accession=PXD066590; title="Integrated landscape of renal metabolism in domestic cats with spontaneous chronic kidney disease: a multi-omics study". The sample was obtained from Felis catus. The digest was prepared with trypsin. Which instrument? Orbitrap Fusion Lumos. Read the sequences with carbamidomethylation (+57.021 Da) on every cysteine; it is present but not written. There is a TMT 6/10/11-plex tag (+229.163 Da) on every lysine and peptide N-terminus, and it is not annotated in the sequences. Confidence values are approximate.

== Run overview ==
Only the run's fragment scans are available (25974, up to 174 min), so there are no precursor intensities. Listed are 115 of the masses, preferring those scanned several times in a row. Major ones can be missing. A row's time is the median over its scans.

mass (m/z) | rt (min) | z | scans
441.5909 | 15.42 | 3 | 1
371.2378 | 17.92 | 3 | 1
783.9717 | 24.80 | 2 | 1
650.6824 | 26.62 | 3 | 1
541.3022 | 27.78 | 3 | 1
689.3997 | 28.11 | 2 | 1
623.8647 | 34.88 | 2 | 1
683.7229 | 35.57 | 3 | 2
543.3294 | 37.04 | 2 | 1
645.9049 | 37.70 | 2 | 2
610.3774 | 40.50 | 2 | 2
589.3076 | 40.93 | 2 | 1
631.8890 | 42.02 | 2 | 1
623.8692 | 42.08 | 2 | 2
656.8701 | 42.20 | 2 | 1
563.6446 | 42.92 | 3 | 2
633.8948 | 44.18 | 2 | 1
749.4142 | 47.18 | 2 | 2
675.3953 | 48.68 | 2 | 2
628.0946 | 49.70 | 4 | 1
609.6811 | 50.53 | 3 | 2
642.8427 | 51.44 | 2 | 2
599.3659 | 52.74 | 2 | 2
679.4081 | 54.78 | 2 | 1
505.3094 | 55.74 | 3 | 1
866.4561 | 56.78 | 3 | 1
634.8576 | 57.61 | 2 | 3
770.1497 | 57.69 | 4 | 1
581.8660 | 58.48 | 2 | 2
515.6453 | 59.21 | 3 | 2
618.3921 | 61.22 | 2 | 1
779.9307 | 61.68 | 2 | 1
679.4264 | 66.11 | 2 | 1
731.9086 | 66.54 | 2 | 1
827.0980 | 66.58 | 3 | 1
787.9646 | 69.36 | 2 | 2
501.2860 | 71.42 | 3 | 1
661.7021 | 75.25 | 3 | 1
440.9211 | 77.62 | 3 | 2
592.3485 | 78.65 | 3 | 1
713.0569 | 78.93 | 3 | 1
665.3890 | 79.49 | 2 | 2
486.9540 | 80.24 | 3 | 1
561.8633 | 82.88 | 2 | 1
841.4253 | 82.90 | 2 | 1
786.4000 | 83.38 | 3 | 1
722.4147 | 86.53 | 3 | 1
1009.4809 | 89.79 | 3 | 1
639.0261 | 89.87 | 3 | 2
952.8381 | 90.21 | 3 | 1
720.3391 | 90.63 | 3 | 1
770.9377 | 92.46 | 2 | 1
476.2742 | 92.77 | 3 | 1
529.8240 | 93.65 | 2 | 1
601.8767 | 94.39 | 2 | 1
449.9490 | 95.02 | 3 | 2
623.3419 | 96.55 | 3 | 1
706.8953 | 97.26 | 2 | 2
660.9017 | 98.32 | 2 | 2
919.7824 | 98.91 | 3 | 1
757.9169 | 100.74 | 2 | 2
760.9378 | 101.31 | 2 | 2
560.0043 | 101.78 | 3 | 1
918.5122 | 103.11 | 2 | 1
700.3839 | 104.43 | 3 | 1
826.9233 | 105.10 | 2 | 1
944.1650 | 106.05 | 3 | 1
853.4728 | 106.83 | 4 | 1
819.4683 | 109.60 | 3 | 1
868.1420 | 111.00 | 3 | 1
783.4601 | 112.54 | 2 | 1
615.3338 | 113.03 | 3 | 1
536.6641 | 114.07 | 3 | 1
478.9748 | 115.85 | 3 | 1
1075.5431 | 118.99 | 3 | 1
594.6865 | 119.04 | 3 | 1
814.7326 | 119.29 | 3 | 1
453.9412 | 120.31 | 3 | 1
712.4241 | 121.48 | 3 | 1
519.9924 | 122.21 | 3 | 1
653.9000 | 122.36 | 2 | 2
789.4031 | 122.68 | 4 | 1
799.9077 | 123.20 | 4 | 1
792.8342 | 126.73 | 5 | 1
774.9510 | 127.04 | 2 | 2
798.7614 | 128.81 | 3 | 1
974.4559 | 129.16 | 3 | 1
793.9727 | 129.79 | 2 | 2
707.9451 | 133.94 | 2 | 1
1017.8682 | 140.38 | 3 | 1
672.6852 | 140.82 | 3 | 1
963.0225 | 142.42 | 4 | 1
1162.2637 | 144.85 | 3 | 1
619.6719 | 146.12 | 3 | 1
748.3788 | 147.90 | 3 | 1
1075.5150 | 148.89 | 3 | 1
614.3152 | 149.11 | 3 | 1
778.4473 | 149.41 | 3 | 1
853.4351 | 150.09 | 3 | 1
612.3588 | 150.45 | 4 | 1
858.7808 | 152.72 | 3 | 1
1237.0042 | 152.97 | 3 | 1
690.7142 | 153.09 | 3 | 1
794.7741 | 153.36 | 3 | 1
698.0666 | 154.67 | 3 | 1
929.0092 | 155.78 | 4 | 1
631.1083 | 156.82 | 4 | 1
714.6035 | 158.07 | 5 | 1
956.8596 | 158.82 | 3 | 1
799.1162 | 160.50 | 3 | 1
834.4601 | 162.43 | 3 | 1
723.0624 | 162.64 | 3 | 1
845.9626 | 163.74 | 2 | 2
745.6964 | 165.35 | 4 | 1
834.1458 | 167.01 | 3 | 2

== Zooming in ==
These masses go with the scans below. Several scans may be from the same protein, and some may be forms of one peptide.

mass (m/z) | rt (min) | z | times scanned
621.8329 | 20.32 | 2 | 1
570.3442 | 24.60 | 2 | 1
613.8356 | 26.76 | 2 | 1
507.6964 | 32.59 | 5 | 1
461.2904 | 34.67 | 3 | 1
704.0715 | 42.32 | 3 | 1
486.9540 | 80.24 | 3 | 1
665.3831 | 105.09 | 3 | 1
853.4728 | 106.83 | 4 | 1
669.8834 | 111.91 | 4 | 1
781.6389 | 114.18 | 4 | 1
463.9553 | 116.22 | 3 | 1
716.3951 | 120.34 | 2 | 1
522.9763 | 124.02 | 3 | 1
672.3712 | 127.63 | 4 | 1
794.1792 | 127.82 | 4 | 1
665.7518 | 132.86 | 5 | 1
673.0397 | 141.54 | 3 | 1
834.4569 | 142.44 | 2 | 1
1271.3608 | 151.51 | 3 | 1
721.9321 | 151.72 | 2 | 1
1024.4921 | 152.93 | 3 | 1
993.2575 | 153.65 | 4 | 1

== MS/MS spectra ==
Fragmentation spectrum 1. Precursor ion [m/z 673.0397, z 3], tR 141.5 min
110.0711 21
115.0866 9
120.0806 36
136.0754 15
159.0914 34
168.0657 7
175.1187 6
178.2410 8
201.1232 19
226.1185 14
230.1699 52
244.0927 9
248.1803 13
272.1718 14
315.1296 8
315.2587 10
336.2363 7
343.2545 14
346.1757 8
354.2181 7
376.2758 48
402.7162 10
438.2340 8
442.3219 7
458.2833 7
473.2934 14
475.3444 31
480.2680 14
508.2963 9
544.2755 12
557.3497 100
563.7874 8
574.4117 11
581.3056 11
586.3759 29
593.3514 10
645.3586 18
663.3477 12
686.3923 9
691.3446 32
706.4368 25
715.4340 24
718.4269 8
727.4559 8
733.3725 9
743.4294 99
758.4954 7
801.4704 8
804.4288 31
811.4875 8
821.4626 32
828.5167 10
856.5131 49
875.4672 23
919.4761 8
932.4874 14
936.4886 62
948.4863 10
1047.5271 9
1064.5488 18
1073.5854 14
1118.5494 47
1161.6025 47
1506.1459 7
Possible sequences:
- IVDWLPQN(+0.98)DLLAHPR [0.99]
Protein: glucuronosyltransferase (UGT3A2, A0ABI7Y1P7)
Fragment annotation:
| m/z | ion |
|---|---|
| 110.0711 | imm H |
| 159.0914 | imm W |
| 175.1187 | y1 |
| 226.1185 | int. PQ |
| 230.1699 | tag ion |
| 244.0927 | int. QN(+0.98) |
| 272.1718 | y2 |
| 315.2587 | a1 |
| 343.2545 | b1 |
| 442.3219 | b2 |
| 480.2680 | y4 |
| 557.3497 | b3 |
| 581.3056 | y10++ |
| 593.3514 | y5 |
| 706.4368 | y6 |
| 715.4340 | a4 |
| 743.4294 | b4 |
| 804.4288 | y7-NH3 |
| 821.4626 | y7 |
| 828.5167 | a5 |
| 856.5131 | b5 |
| 936.4886 | y8 |
| 1047.5271 | y9-NH3 |
| 1064.5488 | y9 |
| 1161.6025 | y10 |

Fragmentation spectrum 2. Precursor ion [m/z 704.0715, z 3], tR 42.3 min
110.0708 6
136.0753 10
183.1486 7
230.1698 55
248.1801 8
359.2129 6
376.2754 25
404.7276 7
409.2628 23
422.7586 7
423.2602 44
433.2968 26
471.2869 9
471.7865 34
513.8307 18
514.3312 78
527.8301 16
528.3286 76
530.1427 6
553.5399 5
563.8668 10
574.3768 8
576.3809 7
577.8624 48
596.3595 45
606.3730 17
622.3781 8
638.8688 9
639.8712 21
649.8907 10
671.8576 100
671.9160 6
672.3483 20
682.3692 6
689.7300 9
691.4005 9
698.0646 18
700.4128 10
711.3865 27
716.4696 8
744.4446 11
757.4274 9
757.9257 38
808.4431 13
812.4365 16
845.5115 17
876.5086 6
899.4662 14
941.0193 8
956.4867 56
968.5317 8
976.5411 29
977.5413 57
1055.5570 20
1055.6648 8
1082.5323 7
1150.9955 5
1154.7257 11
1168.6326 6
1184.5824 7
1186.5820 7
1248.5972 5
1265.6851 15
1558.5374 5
Possible sequences:
- EKEPIVGSTDYGK [0.99]
Protein: Spectrin alpha, non-erythrocytic 1 (SPTAN1, A0ABI8AFX9)
Fragment annotation:
| m/z | ion |
|---|---|
| 136.0753 | imm Y |
| 230.1698 | tag ion |
| 359.2129 | b1 |
| 376.2754 | y1 |
| 423.2602 | b3++ |
| 433.2968 | y2 |
| 471.7865 | b4++ |
| 528.3286 | b5++ |
| 577.8624 | b6++ |
| 596.3595 | y3 |
| 606.3730 | b7++ |
| 649.8907 | b8++ |
| 698.0646 | precursor-H2O+++ |
| 700.4128 | b9++ |
| 711.3865 | y4 |
| 716.4696 | b2 |
| 757.9257 | b10++ |
| 812.4365 | y5 |
| 845.5115 | b3 |
| 899.4662 | y6 |
| 956.4867 | y7 |
| 1055.5570 | y8 |
| 1154.7257 | b6 |
| 1168.6326 | y9 |
| 1265.6851 | y10 |

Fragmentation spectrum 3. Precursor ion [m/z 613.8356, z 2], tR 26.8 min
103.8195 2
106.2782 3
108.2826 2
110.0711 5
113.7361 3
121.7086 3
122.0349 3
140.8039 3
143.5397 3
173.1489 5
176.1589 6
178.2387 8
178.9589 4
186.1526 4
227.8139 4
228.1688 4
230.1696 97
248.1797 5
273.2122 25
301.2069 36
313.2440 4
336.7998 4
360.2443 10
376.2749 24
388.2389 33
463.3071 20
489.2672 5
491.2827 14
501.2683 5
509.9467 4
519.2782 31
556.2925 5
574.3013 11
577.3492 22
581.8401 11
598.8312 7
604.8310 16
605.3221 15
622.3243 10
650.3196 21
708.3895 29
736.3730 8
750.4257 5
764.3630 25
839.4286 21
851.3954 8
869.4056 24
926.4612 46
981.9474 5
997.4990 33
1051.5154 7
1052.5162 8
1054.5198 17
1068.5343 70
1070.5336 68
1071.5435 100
Possible sequences:
- ASMMNSK [0.99]
Protein: Serpin domain-containing protein (SERPING1, A0ABI7Y7Z6)
Fragment annotation:
| m/z | ion |
|---|---|
| 230.1696 | tag ion |
| 273.2122 | a1 |
| 301.2069 | b1 |
| 360.2443 | a2 |
| 376.2749 | y1 |
| 388.2389 | b2 |
| 463.3071 | y2 |
| 491.2827 | a3 |
| 501.2683 | b3-H2O |
| 519.2782 | b3 |
| 577.3492 | y3 |
| 604.8310 | precursor-H2O++ |
| 605.3221 | precursor-NH3++ |
| 622.3243 | a4 |
| 650.3196 | b4 |
| 708.3895 | y4 |
| 764.3630 | b5 |
| 839.4286 | y5 |
| 851.3954 | b6 |
| 926.4612 | y6 |

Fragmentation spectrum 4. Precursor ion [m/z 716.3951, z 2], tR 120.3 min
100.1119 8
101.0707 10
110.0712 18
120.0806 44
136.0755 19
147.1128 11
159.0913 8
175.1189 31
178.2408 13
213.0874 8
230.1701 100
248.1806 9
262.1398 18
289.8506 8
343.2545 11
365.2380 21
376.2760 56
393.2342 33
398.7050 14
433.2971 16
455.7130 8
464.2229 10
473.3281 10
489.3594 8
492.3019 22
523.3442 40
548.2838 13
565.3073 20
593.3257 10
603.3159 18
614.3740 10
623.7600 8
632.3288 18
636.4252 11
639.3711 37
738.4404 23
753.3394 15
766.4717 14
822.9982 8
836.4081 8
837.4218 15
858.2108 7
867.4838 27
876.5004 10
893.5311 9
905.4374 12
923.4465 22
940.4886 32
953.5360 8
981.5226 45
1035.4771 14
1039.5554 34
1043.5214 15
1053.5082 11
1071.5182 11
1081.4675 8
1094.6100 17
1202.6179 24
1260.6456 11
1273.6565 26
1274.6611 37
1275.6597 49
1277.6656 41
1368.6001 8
Possible sequences:
- YVFVENLYR [0.99]
Protein: Deoxynucleoside kinase domain-containing protein (TK2, A0ABI7W428)
Fragment annotation:
| m/z | ion |
|---|---|
| 120.0806 | imm F |
| 136.0755 | imm Y |
| 175.1189 | y1 |
| 230.1701 | tag ion |
| 365.2380 | a1 |
| 393.2342 | b1 |
| 492.3019 | b2 |
| 548.2838 | y4-NH3 |
| 565.3073 | y4 |
| 639.3711 | b3 |
| 738.4404 | b4 |
| 867.4838 | b5 |
| 940.4886 | y7 |
| 953.5360 | a6 |
| 981.5226 | b6 |
| 1039.5554 | y8 |
| 1094.6100 | b7 |

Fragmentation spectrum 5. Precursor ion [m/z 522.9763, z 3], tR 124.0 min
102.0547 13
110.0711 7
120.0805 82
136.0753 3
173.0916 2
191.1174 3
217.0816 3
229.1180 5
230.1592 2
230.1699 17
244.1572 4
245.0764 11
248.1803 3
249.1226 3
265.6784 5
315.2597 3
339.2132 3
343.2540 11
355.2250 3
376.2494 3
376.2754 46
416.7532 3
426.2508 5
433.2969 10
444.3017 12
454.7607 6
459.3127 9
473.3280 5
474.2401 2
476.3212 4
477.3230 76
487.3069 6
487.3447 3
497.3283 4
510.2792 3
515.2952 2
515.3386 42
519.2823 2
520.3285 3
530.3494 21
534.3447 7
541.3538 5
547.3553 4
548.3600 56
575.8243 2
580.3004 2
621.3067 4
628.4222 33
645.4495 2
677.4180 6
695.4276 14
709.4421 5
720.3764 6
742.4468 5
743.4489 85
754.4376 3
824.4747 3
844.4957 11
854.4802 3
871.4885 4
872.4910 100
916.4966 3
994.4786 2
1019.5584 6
Possible sequences:
- ITALDEFATK [0.99]
Protein: Spectrin alpha, non-erythrocytic 1 (SPTAN1, A0ABI8AFX9)
Fragment annotation:
| m/z | ion |
|---|---|
| 102.0547 | imm E |
| 120.0805 | imm F |
| 173.0916 | int. TA |
| 217.0816 | int. DE-CO |
| 229.1180 | int. LD |
| 230.1592 | y2-H2O++ |
| 230.1699 | tag ion |
| 245.0764 | int. DE |
| 265.6784 | y3-H2O++ |
| 315.2597 | a1 |
| 339.2132 | y4-H2O++ |
| 343.2540 | b1 |
| 376.2754 | y1 |
| 444.3017 | b2 |
| 459.3127 | y2-H2O |
| 477.3230 | y2 |
| 487.3447 | a3 |
| 497.3283 | b3-H2O |
| 515.3386 | b3 |
| 530.3494 | y3-H2O |
| 548.3600 | y3 |
| 628.4222 | b4 |
| 677.4180 | y4-H2O |
| 695.4276 | y4 |
| 743.4489 | b5 |
| 824.4747 | y5 |
| 844.4957 | a6 |
| 854.4802 | b6-H2O |
| 872.4910 | b6 |
| 1019.5584 | b7 |

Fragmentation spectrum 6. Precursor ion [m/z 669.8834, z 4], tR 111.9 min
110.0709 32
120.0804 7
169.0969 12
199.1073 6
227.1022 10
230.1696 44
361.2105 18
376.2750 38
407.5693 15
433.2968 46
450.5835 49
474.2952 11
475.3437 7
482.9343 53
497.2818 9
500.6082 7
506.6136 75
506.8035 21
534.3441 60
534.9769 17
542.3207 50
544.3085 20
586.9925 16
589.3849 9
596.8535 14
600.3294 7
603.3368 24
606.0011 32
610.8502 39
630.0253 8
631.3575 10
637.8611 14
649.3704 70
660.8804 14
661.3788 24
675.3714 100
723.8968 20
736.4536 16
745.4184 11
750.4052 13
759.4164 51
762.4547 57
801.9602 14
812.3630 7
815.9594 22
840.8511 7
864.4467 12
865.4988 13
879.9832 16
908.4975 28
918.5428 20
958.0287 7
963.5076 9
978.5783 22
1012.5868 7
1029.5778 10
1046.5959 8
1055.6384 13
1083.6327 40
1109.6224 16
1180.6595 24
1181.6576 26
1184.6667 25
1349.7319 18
Possible sequences:
- RLEAELAAHEPAIQGVLDTGK [0.99]
Protein: Spectrin alpha, non-erythrocytic 1 (SPTAN1, A0ABI8AFX9)
Fragment annotation:
| m/z | ion |
|---|---|
| 110.0709 | imm H |
| 169.0969 | int. PA |
| 199.1073 | int. EP-CO |
| 227.1022 | int. EP |
| 230.1696 | tag ion |
| 376.2750 | y1 |
| 407.5693 | b9+++ |
| 433.2968 | y2 |
| 450.5835 | b10+++ |
| 482.9343 | b11+++ |
| 506.6136 | b12+++ |
| 506.8035 | b7++ |
| 534.3441 | y3 |
| 542.3207 | b8++ |
| 544.3085 | b13+++ |
| 586.9925 | b14+++ |
| 606.0011 | b15+++ |
| 610.8502 | b9++ |
| 631.3575 | y4-H2O |
| 649.3704 | y4 |
| 675.3714 | b10++ |
| 723.8968 | b11++ |
| 750.4052 | b12-H2O++ |
| 759.4164 | b12++ |
| 762.4547 | y5 |
| 815.9594 | b13++ |
| 879.9832 | b14++ |
| 908.4975 | b15++ |
| 918.5428 | y7 |
| 958.0287 | b16++ |
| 1029.5778 | y8-NH3 |
| 1046.5959 | y8 |
| 1055.6384 | a8 |
| 1083.6327 | b8 |
| 1349.7319 | b10 |

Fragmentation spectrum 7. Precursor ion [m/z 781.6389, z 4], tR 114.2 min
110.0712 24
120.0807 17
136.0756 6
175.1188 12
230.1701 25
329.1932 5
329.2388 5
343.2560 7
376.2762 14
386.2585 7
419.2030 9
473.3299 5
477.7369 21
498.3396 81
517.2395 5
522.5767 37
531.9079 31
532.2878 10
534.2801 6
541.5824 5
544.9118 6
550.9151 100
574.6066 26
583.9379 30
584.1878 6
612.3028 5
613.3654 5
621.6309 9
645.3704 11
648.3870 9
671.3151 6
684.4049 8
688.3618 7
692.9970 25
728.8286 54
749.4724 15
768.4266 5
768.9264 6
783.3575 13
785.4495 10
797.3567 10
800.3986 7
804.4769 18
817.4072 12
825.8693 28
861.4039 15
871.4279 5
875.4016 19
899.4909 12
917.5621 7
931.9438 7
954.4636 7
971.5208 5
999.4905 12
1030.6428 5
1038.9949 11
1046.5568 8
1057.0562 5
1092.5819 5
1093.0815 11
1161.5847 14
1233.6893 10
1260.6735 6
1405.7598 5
Possible sequences:
- IQGCEHLCNDHGVIVDFNTADPLIR via the M+1 peak [0.99]
Protein: Tensin 3 (TNS3, A0ABI7X8N7)
Fragment annotation:
| m/z | ion |
|---|---|
| 110.0712 | imm H |
| 120.0807 | imm F |
| 175.1188 | y1 |
| 230.1701 | tag ion |
| 343.2560 | b1 |
| 477.7369 | b6++ |
| 498.3396 | y4 |
| 531.9079 | b11+++ |
| 534.2801 | b7++ |
| 550.9151 | b12+++ |
| 583.9379 | b13+++ |
| 613.3654 | y5 |
| 621.6309 | b14+++ |
| 671.3151 | b9++ |
| 684.4049 | y6 |
| 688.3618 | b4 |
| 692.9970 | b16+++ |
| 728.8286 | b10++ |
| 768.4266 | y7-NH3 |
| 785.4495 | y7 |
| 797.3567 | b11++ |
| 817.4072 | b5 |
| 825.8693 | b12++ |
| 875.4016 | b13++ |
| 899.4909 | y8 |
| 931.9438 | b14++ |
| 954.4636 | b6 |
| 1038.9949 | b16++ |
| 1046.5568 | y9 |
| 1161.5847 | y10 |

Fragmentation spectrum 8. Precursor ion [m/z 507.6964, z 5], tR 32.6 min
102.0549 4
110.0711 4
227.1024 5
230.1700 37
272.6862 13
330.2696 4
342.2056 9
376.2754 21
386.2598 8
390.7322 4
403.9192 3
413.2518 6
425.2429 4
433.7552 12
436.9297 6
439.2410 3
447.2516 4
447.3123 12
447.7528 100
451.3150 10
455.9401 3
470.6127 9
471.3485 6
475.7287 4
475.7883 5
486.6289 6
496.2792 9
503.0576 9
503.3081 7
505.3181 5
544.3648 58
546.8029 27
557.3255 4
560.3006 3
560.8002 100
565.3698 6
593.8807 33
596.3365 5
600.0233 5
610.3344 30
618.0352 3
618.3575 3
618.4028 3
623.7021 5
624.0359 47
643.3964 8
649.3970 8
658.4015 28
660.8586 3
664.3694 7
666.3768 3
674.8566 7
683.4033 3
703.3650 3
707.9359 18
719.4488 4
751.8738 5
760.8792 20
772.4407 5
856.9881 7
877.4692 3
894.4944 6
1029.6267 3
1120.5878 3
Possible sequences:
- ARPEPNPEVEGDLKPAK [0.99]
Protein: NADH dehydrogenase [ubiquinone] 1 alpha subcomplex subunit 8 (NDUFA8, A0ABI7XNX2)
Fragment annotation:
| m/z | ion |
|---|---|
| 102.0549 | imm E |
| 227.1024 | int. PE |
| 230.1700 | tag ion |
| 272.6862 | y3++ |
| 342.2056 | b4++ |
| 376.2754 | y1 |
| 390.7322 | b5++ |
| 439.2410 | b6-NH3++ |
| 447.3123 | y2 |
| 447.7528 | b6++ |
| 451.3150 | y4++ |
| 471.3485 | int. LK |
| 496.2792 | b7++ |
| 544.3648 | y3 |
| 560.8002 | b8++ |
| 565.3698 | y6++ |
| 593.8807 | y7++ |
| 610.3344 | b9++ |
| 643.3964 | int. GDLK |
| 649.3970 | y8-H2O++ |
| 658.4015 | y8++ |
| 664.3694 | b14+++ |
| 666.3768 | b4-NH3 |
| 674.8566 | b10++ |
| 683.4033 | b4 |
| 703.3650 | b11++ |
| 707.9359 | y9++ |
| 751.8738 | b12-H2O++ |
| 760.8792 | b12++ |
| 877.4692 | b6-NH3 |
| 894.4944 | b6 |
| 1120.5878 | b8 |

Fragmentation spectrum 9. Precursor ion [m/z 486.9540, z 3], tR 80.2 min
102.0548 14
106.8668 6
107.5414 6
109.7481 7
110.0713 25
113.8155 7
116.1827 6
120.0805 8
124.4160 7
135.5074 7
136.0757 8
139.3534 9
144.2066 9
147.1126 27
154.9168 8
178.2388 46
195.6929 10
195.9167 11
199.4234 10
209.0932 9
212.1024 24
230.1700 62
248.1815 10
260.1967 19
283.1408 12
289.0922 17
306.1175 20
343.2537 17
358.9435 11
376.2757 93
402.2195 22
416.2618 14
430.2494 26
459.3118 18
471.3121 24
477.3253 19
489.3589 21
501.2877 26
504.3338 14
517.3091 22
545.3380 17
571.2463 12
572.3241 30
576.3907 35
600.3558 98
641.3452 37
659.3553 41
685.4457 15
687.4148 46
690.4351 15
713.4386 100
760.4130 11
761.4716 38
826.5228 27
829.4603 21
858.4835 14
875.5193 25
Possible sequences:
- EAAASLGLTLQR [0.99]
Protein: SUN domain-containing protein (SUN2, A0ABI7YQ98)
Fragment annotation:
| m/z | ion |
|---|---|
| 102.0548 | imm E |
| 230.1700 | tag ion |
| 416.2618 | y3 |
| 430.2494 | b2 |
| 501.2877 | b3 |
| 517.3091 | y4 |
| 572.3241 | b4 |
| 641.3452 | b5-H2O |
| 659.3553 | b5 |
| 687.4148 | y6 |
| 829.4603 | b7 |

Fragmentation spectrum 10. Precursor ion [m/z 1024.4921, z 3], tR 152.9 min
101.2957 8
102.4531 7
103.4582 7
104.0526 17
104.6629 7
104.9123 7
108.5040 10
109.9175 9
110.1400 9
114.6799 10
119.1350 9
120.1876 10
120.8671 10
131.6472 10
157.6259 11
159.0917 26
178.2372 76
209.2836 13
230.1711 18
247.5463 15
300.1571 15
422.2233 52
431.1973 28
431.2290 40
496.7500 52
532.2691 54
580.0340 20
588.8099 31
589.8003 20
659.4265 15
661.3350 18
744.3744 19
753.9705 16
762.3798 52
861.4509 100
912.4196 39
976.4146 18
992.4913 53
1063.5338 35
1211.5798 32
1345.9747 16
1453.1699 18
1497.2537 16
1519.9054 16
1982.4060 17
Possible sequences:
- STQDTVMALDALSAYWIASHTM(+15.99)EER [0.90]
Protein: C4a anaphylatoxin (A0ABI7YU38)
Fragment annotation:
| m/z | ion |
|---|---|
| 104.0526 | imm M |
| 159.0917 | imm W |
| 230.1711 | tag ion |
| 300.1571 | int. ALD |
| 431.1973 | int. MALD |
| 661.3350 | b4 |
| 744.3744 | b5-H2O |
| 762.3798 | b5 |
| 861.4509 | b6 |
| 912.4196 | y8-CH4SO |
| 976.4146 | y8 |
| 992.4913 | b7 |
| 1063.5338 | b8 |
| 1211.5798 | y10-CH4SO |

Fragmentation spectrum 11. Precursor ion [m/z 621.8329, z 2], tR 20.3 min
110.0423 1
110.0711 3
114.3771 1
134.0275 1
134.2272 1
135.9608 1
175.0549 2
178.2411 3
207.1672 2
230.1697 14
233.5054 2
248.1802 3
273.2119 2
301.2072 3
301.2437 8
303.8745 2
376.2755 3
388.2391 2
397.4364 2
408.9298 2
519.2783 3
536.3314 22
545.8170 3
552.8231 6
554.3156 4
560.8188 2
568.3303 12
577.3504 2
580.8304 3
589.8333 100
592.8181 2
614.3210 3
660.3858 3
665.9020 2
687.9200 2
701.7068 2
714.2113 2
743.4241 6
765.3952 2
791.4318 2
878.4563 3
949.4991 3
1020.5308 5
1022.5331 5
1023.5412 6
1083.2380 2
Relative to scan 3, this peptide measures about 15.99 Da heavier. Recurring here: scan 3's b1, b2, b3, y1 and y3.
Possible sequences:
- ASMM(+15.99)NSK [0.85]
Protein: Serpin domain-containing protein (SERPING1, A0ABI7Y7Z6)
Fragment annotation:
| m/z | ion |
|---|---|
| 230.1697 | tag ion |
| 273.2119 | a1 |
| 301.2072 | b1 |
| 376.2755 | y1 |
| 388.2391 | b2 |
| 519.2783 | b3 |
| 577.3504 | y3 |
| 589.8333 | precursor-CH4SO++ |
| 660.3858 | y4-CH4SO |
| 791.4318 | y5-CH4SO |
| 878.4563 | y6-CH4SO |

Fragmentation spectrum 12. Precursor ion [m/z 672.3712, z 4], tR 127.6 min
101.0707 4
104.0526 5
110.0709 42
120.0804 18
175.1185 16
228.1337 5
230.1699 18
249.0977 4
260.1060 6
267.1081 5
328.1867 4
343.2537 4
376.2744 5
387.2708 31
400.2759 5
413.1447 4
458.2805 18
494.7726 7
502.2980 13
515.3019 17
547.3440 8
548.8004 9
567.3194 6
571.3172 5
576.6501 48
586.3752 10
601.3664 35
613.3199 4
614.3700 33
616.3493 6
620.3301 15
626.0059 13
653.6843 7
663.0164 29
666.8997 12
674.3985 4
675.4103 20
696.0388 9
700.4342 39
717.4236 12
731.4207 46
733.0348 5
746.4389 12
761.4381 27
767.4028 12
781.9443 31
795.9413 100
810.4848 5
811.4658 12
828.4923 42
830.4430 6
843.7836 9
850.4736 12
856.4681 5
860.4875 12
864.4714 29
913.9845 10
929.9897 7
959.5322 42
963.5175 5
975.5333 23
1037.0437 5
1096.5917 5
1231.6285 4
Possible sequences: unidentified

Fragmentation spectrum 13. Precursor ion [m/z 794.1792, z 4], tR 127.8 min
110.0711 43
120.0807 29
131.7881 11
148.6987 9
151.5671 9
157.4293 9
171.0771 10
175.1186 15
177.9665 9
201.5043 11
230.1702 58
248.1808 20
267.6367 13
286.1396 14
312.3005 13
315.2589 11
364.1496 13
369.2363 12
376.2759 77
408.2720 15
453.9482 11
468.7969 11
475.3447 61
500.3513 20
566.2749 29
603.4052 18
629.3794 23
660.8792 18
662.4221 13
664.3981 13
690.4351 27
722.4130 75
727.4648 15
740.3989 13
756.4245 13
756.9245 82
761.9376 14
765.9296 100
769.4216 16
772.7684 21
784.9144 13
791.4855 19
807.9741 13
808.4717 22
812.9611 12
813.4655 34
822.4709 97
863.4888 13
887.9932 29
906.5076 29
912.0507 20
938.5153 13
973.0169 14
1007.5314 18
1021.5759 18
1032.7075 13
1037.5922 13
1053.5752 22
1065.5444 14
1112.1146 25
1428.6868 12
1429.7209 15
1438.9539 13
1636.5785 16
Possible sequences:
- LKDLNSQADSLMTSSAFDTSQVK [0.99]
Protein: Spectrin alpha, non-erythrocytic 1 (SPTAN1, A0ABI8AFX9)
Fragment annotation:
| m/z | ion |
|---|---|
| 120.0807 | imm F |
| 230.1702 | tag ion |
| 315.2589 | a1 |
| 364.1496 | int. FDT |
| 376.2759 | y1 |
| 408.2720 | b3++ |
| 475.3447 | y2 |
| 603.4052 | y3 |
| 629.3794 | b7++ |
| 690.4351 | y4 |
| 722.4130 | b9++ |
| 756.9245 | b10-H2O++ |
| 765.9296 | b10++ |
| 791.4855 | y5 |
| 813.4655 | b11-H2O++ |
| 822.4709 | b11++ |
| 887.9932 | b12++ |
| 906.5076 | y6 |
| 938.5153 | b13++ |
| 973.0169 | b14-H2O++ |
| 1053.5752 | y7 |

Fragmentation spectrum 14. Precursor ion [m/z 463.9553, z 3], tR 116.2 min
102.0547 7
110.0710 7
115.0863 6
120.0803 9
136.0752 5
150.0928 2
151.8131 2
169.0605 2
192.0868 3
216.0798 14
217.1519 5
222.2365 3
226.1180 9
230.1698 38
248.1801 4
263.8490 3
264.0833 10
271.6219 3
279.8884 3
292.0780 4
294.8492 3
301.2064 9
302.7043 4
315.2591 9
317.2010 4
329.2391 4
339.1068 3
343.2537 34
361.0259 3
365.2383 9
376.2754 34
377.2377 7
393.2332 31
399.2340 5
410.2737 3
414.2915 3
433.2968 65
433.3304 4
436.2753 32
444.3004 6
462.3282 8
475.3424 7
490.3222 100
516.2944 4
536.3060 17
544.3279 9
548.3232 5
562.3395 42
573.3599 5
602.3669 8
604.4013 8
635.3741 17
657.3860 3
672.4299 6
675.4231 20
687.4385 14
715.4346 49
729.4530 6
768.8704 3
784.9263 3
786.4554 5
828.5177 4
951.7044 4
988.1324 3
Possible sequences:
- LFPQLEGK [0.99]
Protein: All-trans-retinol 13,14-reductase (RETSAT, A0ABI7W0M5)
Fragment annotation:
| m/z | ion |
|---|---|
| 102.0547 | imm E |
| 120.0803 | imm F |
| 217.1519 | y2++ |
| 226.1180 | int. PQ |
| 230.1698 | tag ion |
| 315.2591 | a1 |
| 343.2537 | b1 |
| 376.2754 | y1 |
| 433.2968 | y2 |
| 462.3282 | a2 |
| 490.3222 | b2 |
| 544.3279 | y3-H2O |
| 562.3395 | y3 |
| 675.4231 | y4 |
| 687.4385 | a4 |
| 715.4346 | b4 |
| 786.4554 | y5-NH3 |
| 828.5177 | b5 |

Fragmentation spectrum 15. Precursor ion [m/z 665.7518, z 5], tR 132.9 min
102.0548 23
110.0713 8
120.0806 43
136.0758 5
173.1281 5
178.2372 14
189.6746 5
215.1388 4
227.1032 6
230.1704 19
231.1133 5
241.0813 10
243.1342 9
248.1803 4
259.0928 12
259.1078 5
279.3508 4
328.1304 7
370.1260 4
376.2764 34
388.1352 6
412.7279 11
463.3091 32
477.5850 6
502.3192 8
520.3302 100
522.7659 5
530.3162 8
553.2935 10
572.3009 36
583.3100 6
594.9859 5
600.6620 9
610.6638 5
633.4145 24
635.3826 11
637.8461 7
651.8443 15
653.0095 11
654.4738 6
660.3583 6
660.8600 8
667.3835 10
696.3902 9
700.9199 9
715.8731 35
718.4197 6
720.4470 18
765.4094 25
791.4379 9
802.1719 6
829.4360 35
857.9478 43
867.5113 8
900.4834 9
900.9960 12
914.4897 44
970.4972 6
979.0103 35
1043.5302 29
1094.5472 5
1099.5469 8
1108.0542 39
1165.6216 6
Possible sequences:
- SHELQLNNHQVQGLEEELEFSLGSK via the M+1 peak [0.99]
Protein: C4a anaphylatoxin (A0ABI7YU38)
Fragment annotation:
| m/z | ion |
|---|---|
| 102.0548 | imm E |
| 110.0713 | imm H |
| 120.0806 | imm F |
| 215.1388 | int. EL-CO |
| 230.1704 | tag ion |
| 241.0813 | int. EE-H2O |
| 243.1342 | int. EL |
| 259.0928 | int. EE |
| 370.1260 | int. EEE-H2O |
| 376.2764 | y1 |
| 388.1352 | int. EEE |
| 412.7279 | b5++ |
| 463.3091 | y2 |
| 477.5850 | b10+++ |
| 502.3192 | y3-H2O |
| 520.3302 | y3 |
| 553.2935 | b12+++ |
| 572.3009 | b13+++ |
| 583.3100 | b3 |
| 633.4145 | y4 |
| 651.8443 | b9++ |
| 653.0095 | b15+++ |
| 696.3902 | b4 |
| 715.8731 | b10++ |
| 720.4470 | y5 |
| 765.4094 | b11++ |
| 829.4360 | b12++ |
| 857.9478 | b13++ |
| 867.5113 | y6 |
| 914.4897 | b14++ |
| 970.4972 | b15-NH3++ |
| 979.0103 | b15++ |
| 1043.5302 | b16++ |
| 1099.5469 | b17-NH3++ |
| 1108.0542 | b17++ |
| 1165.6216 | b8 |

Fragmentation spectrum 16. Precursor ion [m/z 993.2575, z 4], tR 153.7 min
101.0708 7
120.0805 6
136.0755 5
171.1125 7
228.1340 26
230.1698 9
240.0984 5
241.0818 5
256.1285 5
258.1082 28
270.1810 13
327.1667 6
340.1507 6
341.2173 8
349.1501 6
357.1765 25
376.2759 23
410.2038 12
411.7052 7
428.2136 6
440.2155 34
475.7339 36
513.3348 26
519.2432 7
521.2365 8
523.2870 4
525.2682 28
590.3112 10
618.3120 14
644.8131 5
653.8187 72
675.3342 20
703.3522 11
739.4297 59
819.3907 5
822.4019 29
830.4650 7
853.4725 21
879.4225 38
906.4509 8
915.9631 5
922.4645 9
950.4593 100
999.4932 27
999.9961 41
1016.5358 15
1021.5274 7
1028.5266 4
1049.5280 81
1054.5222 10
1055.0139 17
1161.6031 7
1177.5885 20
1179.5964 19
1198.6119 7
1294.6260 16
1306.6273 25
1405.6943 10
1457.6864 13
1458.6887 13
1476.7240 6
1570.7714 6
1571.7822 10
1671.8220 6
Possible sequences:
- ECVGFGAVQEVAVGLVQPASATLYDYYNPEHK [0.99]
Protein: C4a anaphylatoxin (A0ABI7YU38)
Fragment annotation:
| m/z | ion |
|---|---|
| 101.0708 | imm Q |
| 120.0805 | imm F |
| 136.0755 | imm Y |
| 171.1125 | int. AV |
| 228.1340 | int. VQ |
| 230.1698 | tag ion |
| 240.0984 | int. QE-H2O |
| 256.1285 | int. PAS |
| 258.1082 | int. QE |
| 270.1810 | int. VAV |
| 327.1667 | int. PASA |
| 341.2173 | int. LVQ |
| 357.1765 | int. VQE |
| 376.2759 | y1 |
| 428.2136 | int. AVQE |
| 513.3348 | y2 |
| 519.2432 | b2 |
| 618.3120 | b3 |
| 675.3342 | b4 |
| 739.4297 | y4 |
| 822.4019 | b5 |
| 853.4725 | y5 |
| 879.4225 | b6 |
| 906.4509 | y13-H2O++ |
| 922.4645 | a7 |
| 950.4593 | b7 |
| 999.4932 | y15++ |
| 999.9961 | y15++ isotope |
| 1016.5358 | y6 |
| 1021.5274 | a8 |
| 1049.5280 | b8 |
| 1054.5222 | y16-H2O++ |
| 1055.0139 | y16-NH3++ |
| 1177.5885 | b9 |
| 1179.5964 | y7 |
| 1294.6260 | y8 |
| 1306.6273 | b10 |
| 1405.6943 | b11 |
| 1457.6864 | y9 |
| 1458.6887 | y9 isotope |
| 1476.7240 | b12 |
| 1570.7714 | y10 |
| 1571.7822 | y10 isotope |
| 1671.8220 | y11 |

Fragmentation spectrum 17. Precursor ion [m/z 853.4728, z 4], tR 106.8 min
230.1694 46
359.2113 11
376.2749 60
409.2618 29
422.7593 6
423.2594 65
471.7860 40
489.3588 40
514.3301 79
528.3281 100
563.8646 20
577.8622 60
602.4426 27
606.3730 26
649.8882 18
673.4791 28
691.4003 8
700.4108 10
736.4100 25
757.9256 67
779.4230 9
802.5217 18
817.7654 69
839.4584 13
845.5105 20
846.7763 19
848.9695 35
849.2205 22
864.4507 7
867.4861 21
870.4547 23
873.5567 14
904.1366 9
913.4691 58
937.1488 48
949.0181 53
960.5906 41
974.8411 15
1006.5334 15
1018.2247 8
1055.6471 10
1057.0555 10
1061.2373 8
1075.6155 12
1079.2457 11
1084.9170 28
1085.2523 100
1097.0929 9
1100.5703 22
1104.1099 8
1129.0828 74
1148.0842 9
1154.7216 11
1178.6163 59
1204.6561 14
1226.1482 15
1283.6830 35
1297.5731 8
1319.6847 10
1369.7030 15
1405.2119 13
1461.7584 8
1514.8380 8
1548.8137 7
Compared with scan 2, the neutral mass is about 1300.67 Da heavier. Recurring here: that scan's b5++, b6, b6++, b7++, b8++, b9++, b10++ and y1.
Possible sequences:
- EKEPIVGSTDYGKDEDSAEALLK [0.99]
Protein: Spectrin alpha, non-erythrocytic 1 (SPTAN1, A0ABI8AFX9)
Fragment annotation:
| m/z | ion |
|---|---|
| 230.1694 | tag ion |
| 359.2113 | b1 |
| 376.2749 | y1 |
| 423.2594 | b3++ |
| 471.7860 | b4++ |
| 489.3588 | y2 |
| 528.3281 | b5++ |
| 577.8622 | b6++ |
| 602.4426 | y3 |
| 606.3730 | b7++ |
| 649.8882 | b8++ |
| 673.4791 | y4 |
| 691.4003 | b9-H2O++ |
| 700.4108 | b9++ |
| 736.4100 | b14+++ |
| 757.9256 | b10++ |
| 779.4230 | b15+++ |
| 802.5217 | y5 |
| 817.7654 | b16+++ |
| 839.4584 | b11++ |
| 845.5105 | b3 |
| 846.7763 | b17+++ |
| 848.9695 | precursor-H2O++++ |
| 849.2205 | precursor-NH3++++ |
| 867.4861 | y12++ |
| 870.4547 | b18+++ |
| 873.5567 | y6 |
| 913.4691 | b19+++ |
| 937.1488 | b20+++ |
| 949.0181 | y13++ |
| 960.5906 | y7 |
| 974.8411 | b21+++ |
| 1006.5334 | y14++ |
| 1018.2247 | y22+++ |
| 1055.6471 | b5 |
| 1057.0555 | y15++ |
| 1075.6155 | y8 |
| 1100.5703 | y16++ |
| 1104.1099 | b14++ |
| 1129.0828 | y17++ |
| 1154.7216 | b6 |
| 1178.6163 | y18++ |
| 1204.6561 | y9 |
| 1226.1482 | b16++ |
| 1283.6830 | y20++ |
| 1319.6847 | y10 |
| 1369.7030 | b19++ |
| 1405.2119 | b20++ |
| 1461.7584 | b21++ |
| 1514.8380 | b10 |

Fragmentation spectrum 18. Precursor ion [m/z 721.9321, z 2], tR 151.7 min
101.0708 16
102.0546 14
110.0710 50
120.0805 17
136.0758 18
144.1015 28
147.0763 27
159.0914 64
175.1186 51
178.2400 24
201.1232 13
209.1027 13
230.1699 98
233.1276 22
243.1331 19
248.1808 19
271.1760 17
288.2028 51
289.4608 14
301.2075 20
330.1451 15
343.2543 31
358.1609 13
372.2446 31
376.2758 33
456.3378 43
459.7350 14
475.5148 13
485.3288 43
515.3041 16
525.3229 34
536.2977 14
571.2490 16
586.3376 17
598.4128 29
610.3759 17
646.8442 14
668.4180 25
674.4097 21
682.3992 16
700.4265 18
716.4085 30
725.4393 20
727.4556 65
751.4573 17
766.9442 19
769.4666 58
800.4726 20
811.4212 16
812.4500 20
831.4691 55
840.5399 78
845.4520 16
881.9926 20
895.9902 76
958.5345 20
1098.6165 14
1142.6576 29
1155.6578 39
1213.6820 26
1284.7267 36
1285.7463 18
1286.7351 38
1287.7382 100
Possible sequences:
- AALLELWELR [0.99]
Protein: Spectrin alpha, non-erythrocytic 1 (SPTAN1, A0ABI8AFX9)
Fragment annotation:
| m/z | ion |
|---|---|
| 102.0546 | imm E |
| 159.0914 | imm W |
| 175.1186 | y1 |
| 230.1699 | tag ion |
| 271.1760 | y2-NH3 |
| 288.2028 | y2 |
| 301.2075 | b1 |
| 372.2446 | b2 |
| 485.3288 | b3 |
| 598.4128 | b4 |
| 716.4085 | y5 |
| 727.4556 | b5 |
| 840.5399 | b6 |
| 845.4520 | y6 |
| 958.5345 | y7 |
| 1142.6576 | y9 |
| 1155.6578 | b8 |

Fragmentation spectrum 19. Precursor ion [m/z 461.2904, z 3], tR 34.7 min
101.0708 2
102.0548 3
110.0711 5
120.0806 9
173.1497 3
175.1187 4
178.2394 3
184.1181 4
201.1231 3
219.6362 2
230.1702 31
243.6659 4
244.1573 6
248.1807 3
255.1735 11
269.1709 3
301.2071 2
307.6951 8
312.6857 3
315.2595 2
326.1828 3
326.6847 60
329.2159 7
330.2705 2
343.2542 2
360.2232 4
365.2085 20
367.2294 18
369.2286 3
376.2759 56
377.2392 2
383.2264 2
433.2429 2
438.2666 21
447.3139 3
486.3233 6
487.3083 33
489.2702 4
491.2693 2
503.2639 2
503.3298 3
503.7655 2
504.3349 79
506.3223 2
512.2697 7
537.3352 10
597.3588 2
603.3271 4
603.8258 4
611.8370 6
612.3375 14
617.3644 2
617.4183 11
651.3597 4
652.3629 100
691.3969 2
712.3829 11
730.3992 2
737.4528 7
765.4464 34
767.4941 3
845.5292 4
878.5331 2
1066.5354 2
Possible sequences:
- HAVDLIQK [0.99]
Protein: C4a anaphylatoxin (A0ABI7YU38)
Fragment annotation:
| m/z | ion |
|---|---|
| 101.0708 | imm Q |
| 110.0711 | imm H |
| 184.1181 | b1++ |
| 219.6362 | b2++ |
| 230.1702 | tag ion |
| 244.1573 | y2-NH3++ |
| 269.1709 | b3++ |
| 326.6847 | b4++ |
| 367.2294 | b1 |
| 376.2759 | y1 |
| 383.2264 | b5++ |
| 438.2666 | b2 |
| 486.3233 | y2-H2O |
| 487.3083 | y2-NH3 |
| 504.3349 | y2 |
| 537.3352 | b3 |
| 617.4183 | y3 |
| 652.3629 | b4 |
| 737.4528 | a5 |
| 765.4464 | b5 |
| 845.5292 | y5 |
| 878.5331 | b6 |

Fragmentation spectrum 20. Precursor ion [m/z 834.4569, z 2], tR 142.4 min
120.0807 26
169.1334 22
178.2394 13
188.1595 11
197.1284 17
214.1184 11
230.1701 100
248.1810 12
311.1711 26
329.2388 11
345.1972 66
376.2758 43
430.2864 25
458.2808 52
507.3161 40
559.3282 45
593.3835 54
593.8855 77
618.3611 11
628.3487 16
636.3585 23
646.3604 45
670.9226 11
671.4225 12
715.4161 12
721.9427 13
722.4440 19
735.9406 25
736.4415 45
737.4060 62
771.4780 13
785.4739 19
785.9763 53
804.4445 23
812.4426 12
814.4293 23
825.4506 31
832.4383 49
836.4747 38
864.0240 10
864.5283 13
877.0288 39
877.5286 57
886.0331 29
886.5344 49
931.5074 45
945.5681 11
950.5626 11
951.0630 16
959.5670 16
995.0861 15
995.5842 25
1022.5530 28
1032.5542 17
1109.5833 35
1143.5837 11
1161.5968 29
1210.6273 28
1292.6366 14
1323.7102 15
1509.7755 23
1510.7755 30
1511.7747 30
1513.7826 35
Possible sequences:
- DLTSWVTEMK [0.99]
Protein: Spectrin alpha, non-erythrocytic 1 (SPTAN1, A0ABI8AFX9)
Fragment annotation:
| m/z | ion |
|---|---|
| 230.1701 | tag ion |
| 345.1972 | b1 |
| 376.2758 | y1 |
| 430.2864 | a2 |
| 458.2808 | b2 |
| 507.3161 | y2 |
| 559.3282 | b3 |
| 618.3611 | a4 |
| 628.3487 | b4-H2O |
| 636.3585 | y3 |
| 646.3604 | b4 |
| 737.4060 | y4 |
| 804.4445 | a5 |
| 814.4293 | b5-H2O |
| 825.4506 | precursor-H2O++ |
| 832.4383 | b5 |
| 836.4747 | y5 |
| 931.5074 | b6 |
| 1022.5530 | y6 |
| 1032.5542 | b7 |
| 1109.5833 | y7 |
| 1143.5837 | b8-H2O |
| 1161.5968 | b8 |
| 1210.6273 | y8 |
| 1292.6366 | b9 |
| 1323.7102 | y9 |

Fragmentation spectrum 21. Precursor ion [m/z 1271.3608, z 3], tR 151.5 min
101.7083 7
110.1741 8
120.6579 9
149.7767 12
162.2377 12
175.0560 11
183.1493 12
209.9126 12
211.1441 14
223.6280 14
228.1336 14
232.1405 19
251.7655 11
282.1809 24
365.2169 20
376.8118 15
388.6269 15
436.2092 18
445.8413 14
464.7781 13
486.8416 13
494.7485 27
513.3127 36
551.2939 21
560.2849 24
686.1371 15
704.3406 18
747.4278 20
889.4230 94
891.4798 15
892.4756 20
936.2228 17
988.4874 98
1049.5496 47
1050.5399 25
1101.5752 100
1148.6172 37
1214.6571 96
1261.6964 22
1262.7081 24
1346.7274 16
Possible sequences:
- NTDGSGQVIIPIATSPTISEVQLLVSAGSPHPAIGR [0.90]
Protein: C4a anaphylatoxin (A0ABI7YU38)
Fragment annotation:
| m/z | ion |
|---|---|
| 183.1493 | int. IP-CO |
| 211.1441 | int. IP |
| 228.1336 | int. QV |
| 232.1405 | y2 |
| 282.1809 | int. PIA |
| 513.3127 | y5 |
| 560.2849 | b3 |
| 704.3406 | b5 |
| 747.4278 | y7 |
| 889.4230 | b7 |
| 891.4798 | y9 |
| 988.4874 | b8 |
| 1049.5496 | y11 |
| 1101.5752 | b9 |
| 1148.6172 | y12 |
| 1214.6571 | b10 |
| 1261.6964 | y13 |
| 1262.7081 | y13 isotope |

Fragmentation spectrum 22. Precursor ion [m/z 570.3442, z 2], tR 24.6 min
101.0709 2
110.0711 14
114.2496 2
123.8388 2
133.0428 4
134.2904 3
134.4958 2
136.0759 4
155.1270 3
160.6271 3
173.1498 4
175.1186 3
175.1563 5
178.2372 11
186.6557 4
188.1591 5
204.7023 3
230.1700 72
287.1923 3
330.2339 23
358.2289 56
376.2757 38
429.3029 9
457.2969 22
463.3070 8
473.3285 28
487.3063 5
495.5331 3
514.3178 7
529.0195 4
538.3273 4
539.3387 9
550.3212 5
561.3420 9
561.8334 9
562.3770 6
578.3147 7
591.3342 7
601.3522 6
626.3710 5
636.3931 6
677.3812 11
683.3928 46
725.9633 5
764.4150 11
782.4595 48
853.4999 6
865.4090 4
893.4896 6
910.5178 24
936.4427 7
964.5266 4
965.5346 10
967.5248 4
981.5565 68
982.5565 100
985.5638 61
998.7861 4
Possible sequences:
- GAGYVSK [0.98]
Protein: N-acetylgalactosamine-6-sulfatase (GALNS, A0ABI7WMC6)
Fragment annotation:
| m/z | ion |
|---|---|
| 136.0759 | imm Y |
| 230.1700 | tag ion |
| 287.1923 | b1 |
| 330.2339 | a2 |
| 358.2289 | b2 |
| 376.2757 | y1 |
| 463.3070 | y2 |
| 550.3212 | a4 |
| 561.3420 | precursor-H2O++ |
| 561.8334 | precursor-NH3++ |
| 562.3770 | y3 |
| 578.3147 | b4 |
| 677.3812 | b5 |
| 764.4150 | b6 |
| 782.4595 | y5 |
| 853.4999 | y6 |
Likely co-fragmented peptide: TPYCNAHYPK, charge 3, m/z 570.30; its peaks: y2 473.3285, b3 591.3342, y3 636.3931, b5 865.4090, b6 936.4427

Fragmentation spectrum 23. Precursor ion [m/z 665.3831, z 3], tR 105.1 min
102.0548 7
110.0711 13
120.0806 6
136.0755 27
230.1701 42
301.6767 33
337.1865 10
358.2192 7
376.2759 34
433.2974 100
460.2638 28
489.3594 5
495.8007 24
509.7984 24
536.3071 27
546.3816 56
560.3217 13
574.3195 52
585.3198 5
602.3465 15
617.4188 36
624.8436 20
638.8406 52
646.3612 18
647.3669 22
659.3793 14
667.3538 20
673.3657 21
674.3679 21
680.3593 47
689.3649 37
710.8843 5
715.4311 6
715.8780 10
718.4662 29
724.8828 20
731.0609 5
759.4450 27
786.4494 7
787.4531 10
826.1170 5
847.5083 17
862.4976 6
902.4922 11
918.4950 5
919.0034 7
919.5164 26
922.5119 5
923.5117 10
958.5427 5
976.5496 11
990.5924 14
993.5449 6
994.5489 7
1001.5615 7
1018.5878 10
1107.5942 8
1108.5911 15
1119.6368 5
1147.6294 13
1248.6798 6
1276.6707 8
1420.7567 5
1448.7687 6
Possible sequences:
- RTDIFGVEETAIGK [0.99]
Protein: Splicing factor 3a subunit 1 (SF3A1, A0ABI7YLY1)
Fragment annotation:
| m/z | ion |
|---|---|
| 102.0548 | imm E |
| 120.0806 | imm F |
| 230.1701 | tag ion |
| 301.6767 | b3++ |
| 358.2192 | b4++ |
| 376.2759 | y1 |
| 433.2974 | y2 |
| 460.2638 | b6++ |
| 509.7984 | b7++ |
| 546.3816 | y3 |
| 574.3195 | b8++ |
| 585.3198 | b3-NH3 |
| 602.3465 | b3 |
| 617.4188 | y4 |
| 638.8406 | b9++ |
| 659.3793 | precursor-H2O+++ |
| 680.3593 | b10-H2O++ |
| 689.3649 | b10++ |
| 715.4311 | b4 |
| 715.8780 | b11-H2O++ |
| 718.4662 | y5 |
| 724.8828 | b11++ |
| 847.5083 | y6 |
| 862.4976 | b5 |
| 902.4922 | b6-NH3 |
| 919.5164 | b6 |
| 958.5427 | y7-H2O |
| 976.5496 | y7 |
| 990.5924 | a7 |
| 1001.5615 | b7-NH3 |
| 1018.5878 | b7 |
| 1119.6368 | a8 |
| 1147.6294 | b8 |
| 1248.6798 | a9 |
| 1276.6707 | b9 |
| 1420.7567 | a11 |
| 1448.7687 | b11 |
Likely co-fragmented peptide: TSLDLYANVIHCK, charge 3, m/z 664.71; its peaks: y2 536.3071, b4 646.3612, y3 673.3657, b5 759.4450, y4 786.4494, b6 922.5119, b7 993.5449, b8 1107.5942

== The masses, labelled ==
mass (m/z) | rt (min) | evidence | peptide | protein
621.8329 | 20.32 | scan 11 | ASMM(+15.99)NSK | SERPING1
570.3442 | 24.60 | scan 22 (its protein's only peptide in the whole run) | GAGYVSK | GALNS (rests on one peptide)
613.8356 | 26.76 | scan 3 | ASMMNSK | SERPING1
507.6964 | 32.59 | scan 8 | ARPEPNPEVEGDLKPAK | NDUFA8
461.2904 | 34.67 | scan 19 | HAVDLIQK | C4a anaphylatoxin (A0ABI7YU38)
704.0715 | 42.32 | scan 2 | EKEPIVGSTDYGK | SPTAN1
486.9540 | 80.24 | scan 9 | EAAASLGLTLQR | SUN2
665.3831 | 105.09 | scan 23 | RTDIFGVEETAIGK | SF3A1
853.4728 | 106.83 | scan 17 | EKEPIVGSTDYGKDEDSAEALLK | SPTAN1
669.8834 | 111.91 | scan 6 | RLEAELAAHEPAIQGVLDTGK | SPTAN1
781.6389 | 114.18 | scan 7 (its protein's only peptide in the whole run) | IQGCEHLCNDHGVIVDFNTADPLIR via the M+1 peak | TNS3 (rests on one peptide)
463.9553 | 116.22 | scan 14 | LFPQLEGK | RETSAT
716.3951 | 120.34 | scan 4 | YVFVENLYR | TK2
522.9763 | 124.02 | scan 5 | ITALDEFATK | SPTAN1
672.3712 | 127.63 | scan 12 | not assigned | -
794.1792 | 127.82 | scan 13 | LKDLNSQADSLMTSSAFDTSQVK | SPTAN1
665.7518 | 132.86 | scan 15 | SHELQLNNHQVQGLEEELEFSLGSK via the M+1 peak | C4a anaphylatoxin (A0ABI7YU38)
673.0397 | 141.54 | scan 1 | IVDWLPQN(+0.98)DLLAHPR | UGT3A2
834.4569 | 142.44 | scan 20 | DLTSWVTEMK | SPTAN1
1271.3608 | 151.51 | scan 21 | NTDGSGQVIIPIATSPTISEVQLLVSAGSPHPAIGR | C4a anaphylatoxin (A0ABI7YU38)
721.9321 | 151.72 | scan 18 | AALLELWELR | SPTAN1
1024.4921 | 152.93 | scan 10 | STQDTVMALDALSAYWIASHTM(+15.99)EER | C4a anaphylatoxin (A0ABI7YU38)
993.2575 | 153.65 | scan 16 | ECVGFGAVQEVAVGLVQPASATLYDYYNPEHK | C4a anaphylatoxin (A0ABI7YU38)

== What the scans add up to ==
- Scans 2, 5, 6, 13, 17, 18 and 20: 7 peptides of Spectrin alpha, non-erythrocytic 1 (SPTAN1, A0ABI8AFX9). These scans cover residues 372-381, 450-459, 523-532, 908-930, 1714-1736 and 1808-1828 of its 2472 residues.
- Scans 10, 15, 16, 19 and 21: 5 peptides of C4a anaphylatoxin (A0ABI7YU38). These scans cover residues 528-563, 1148-1155, 1405-1429, 1445-1469 and 1638-1669 of its 1848 residues.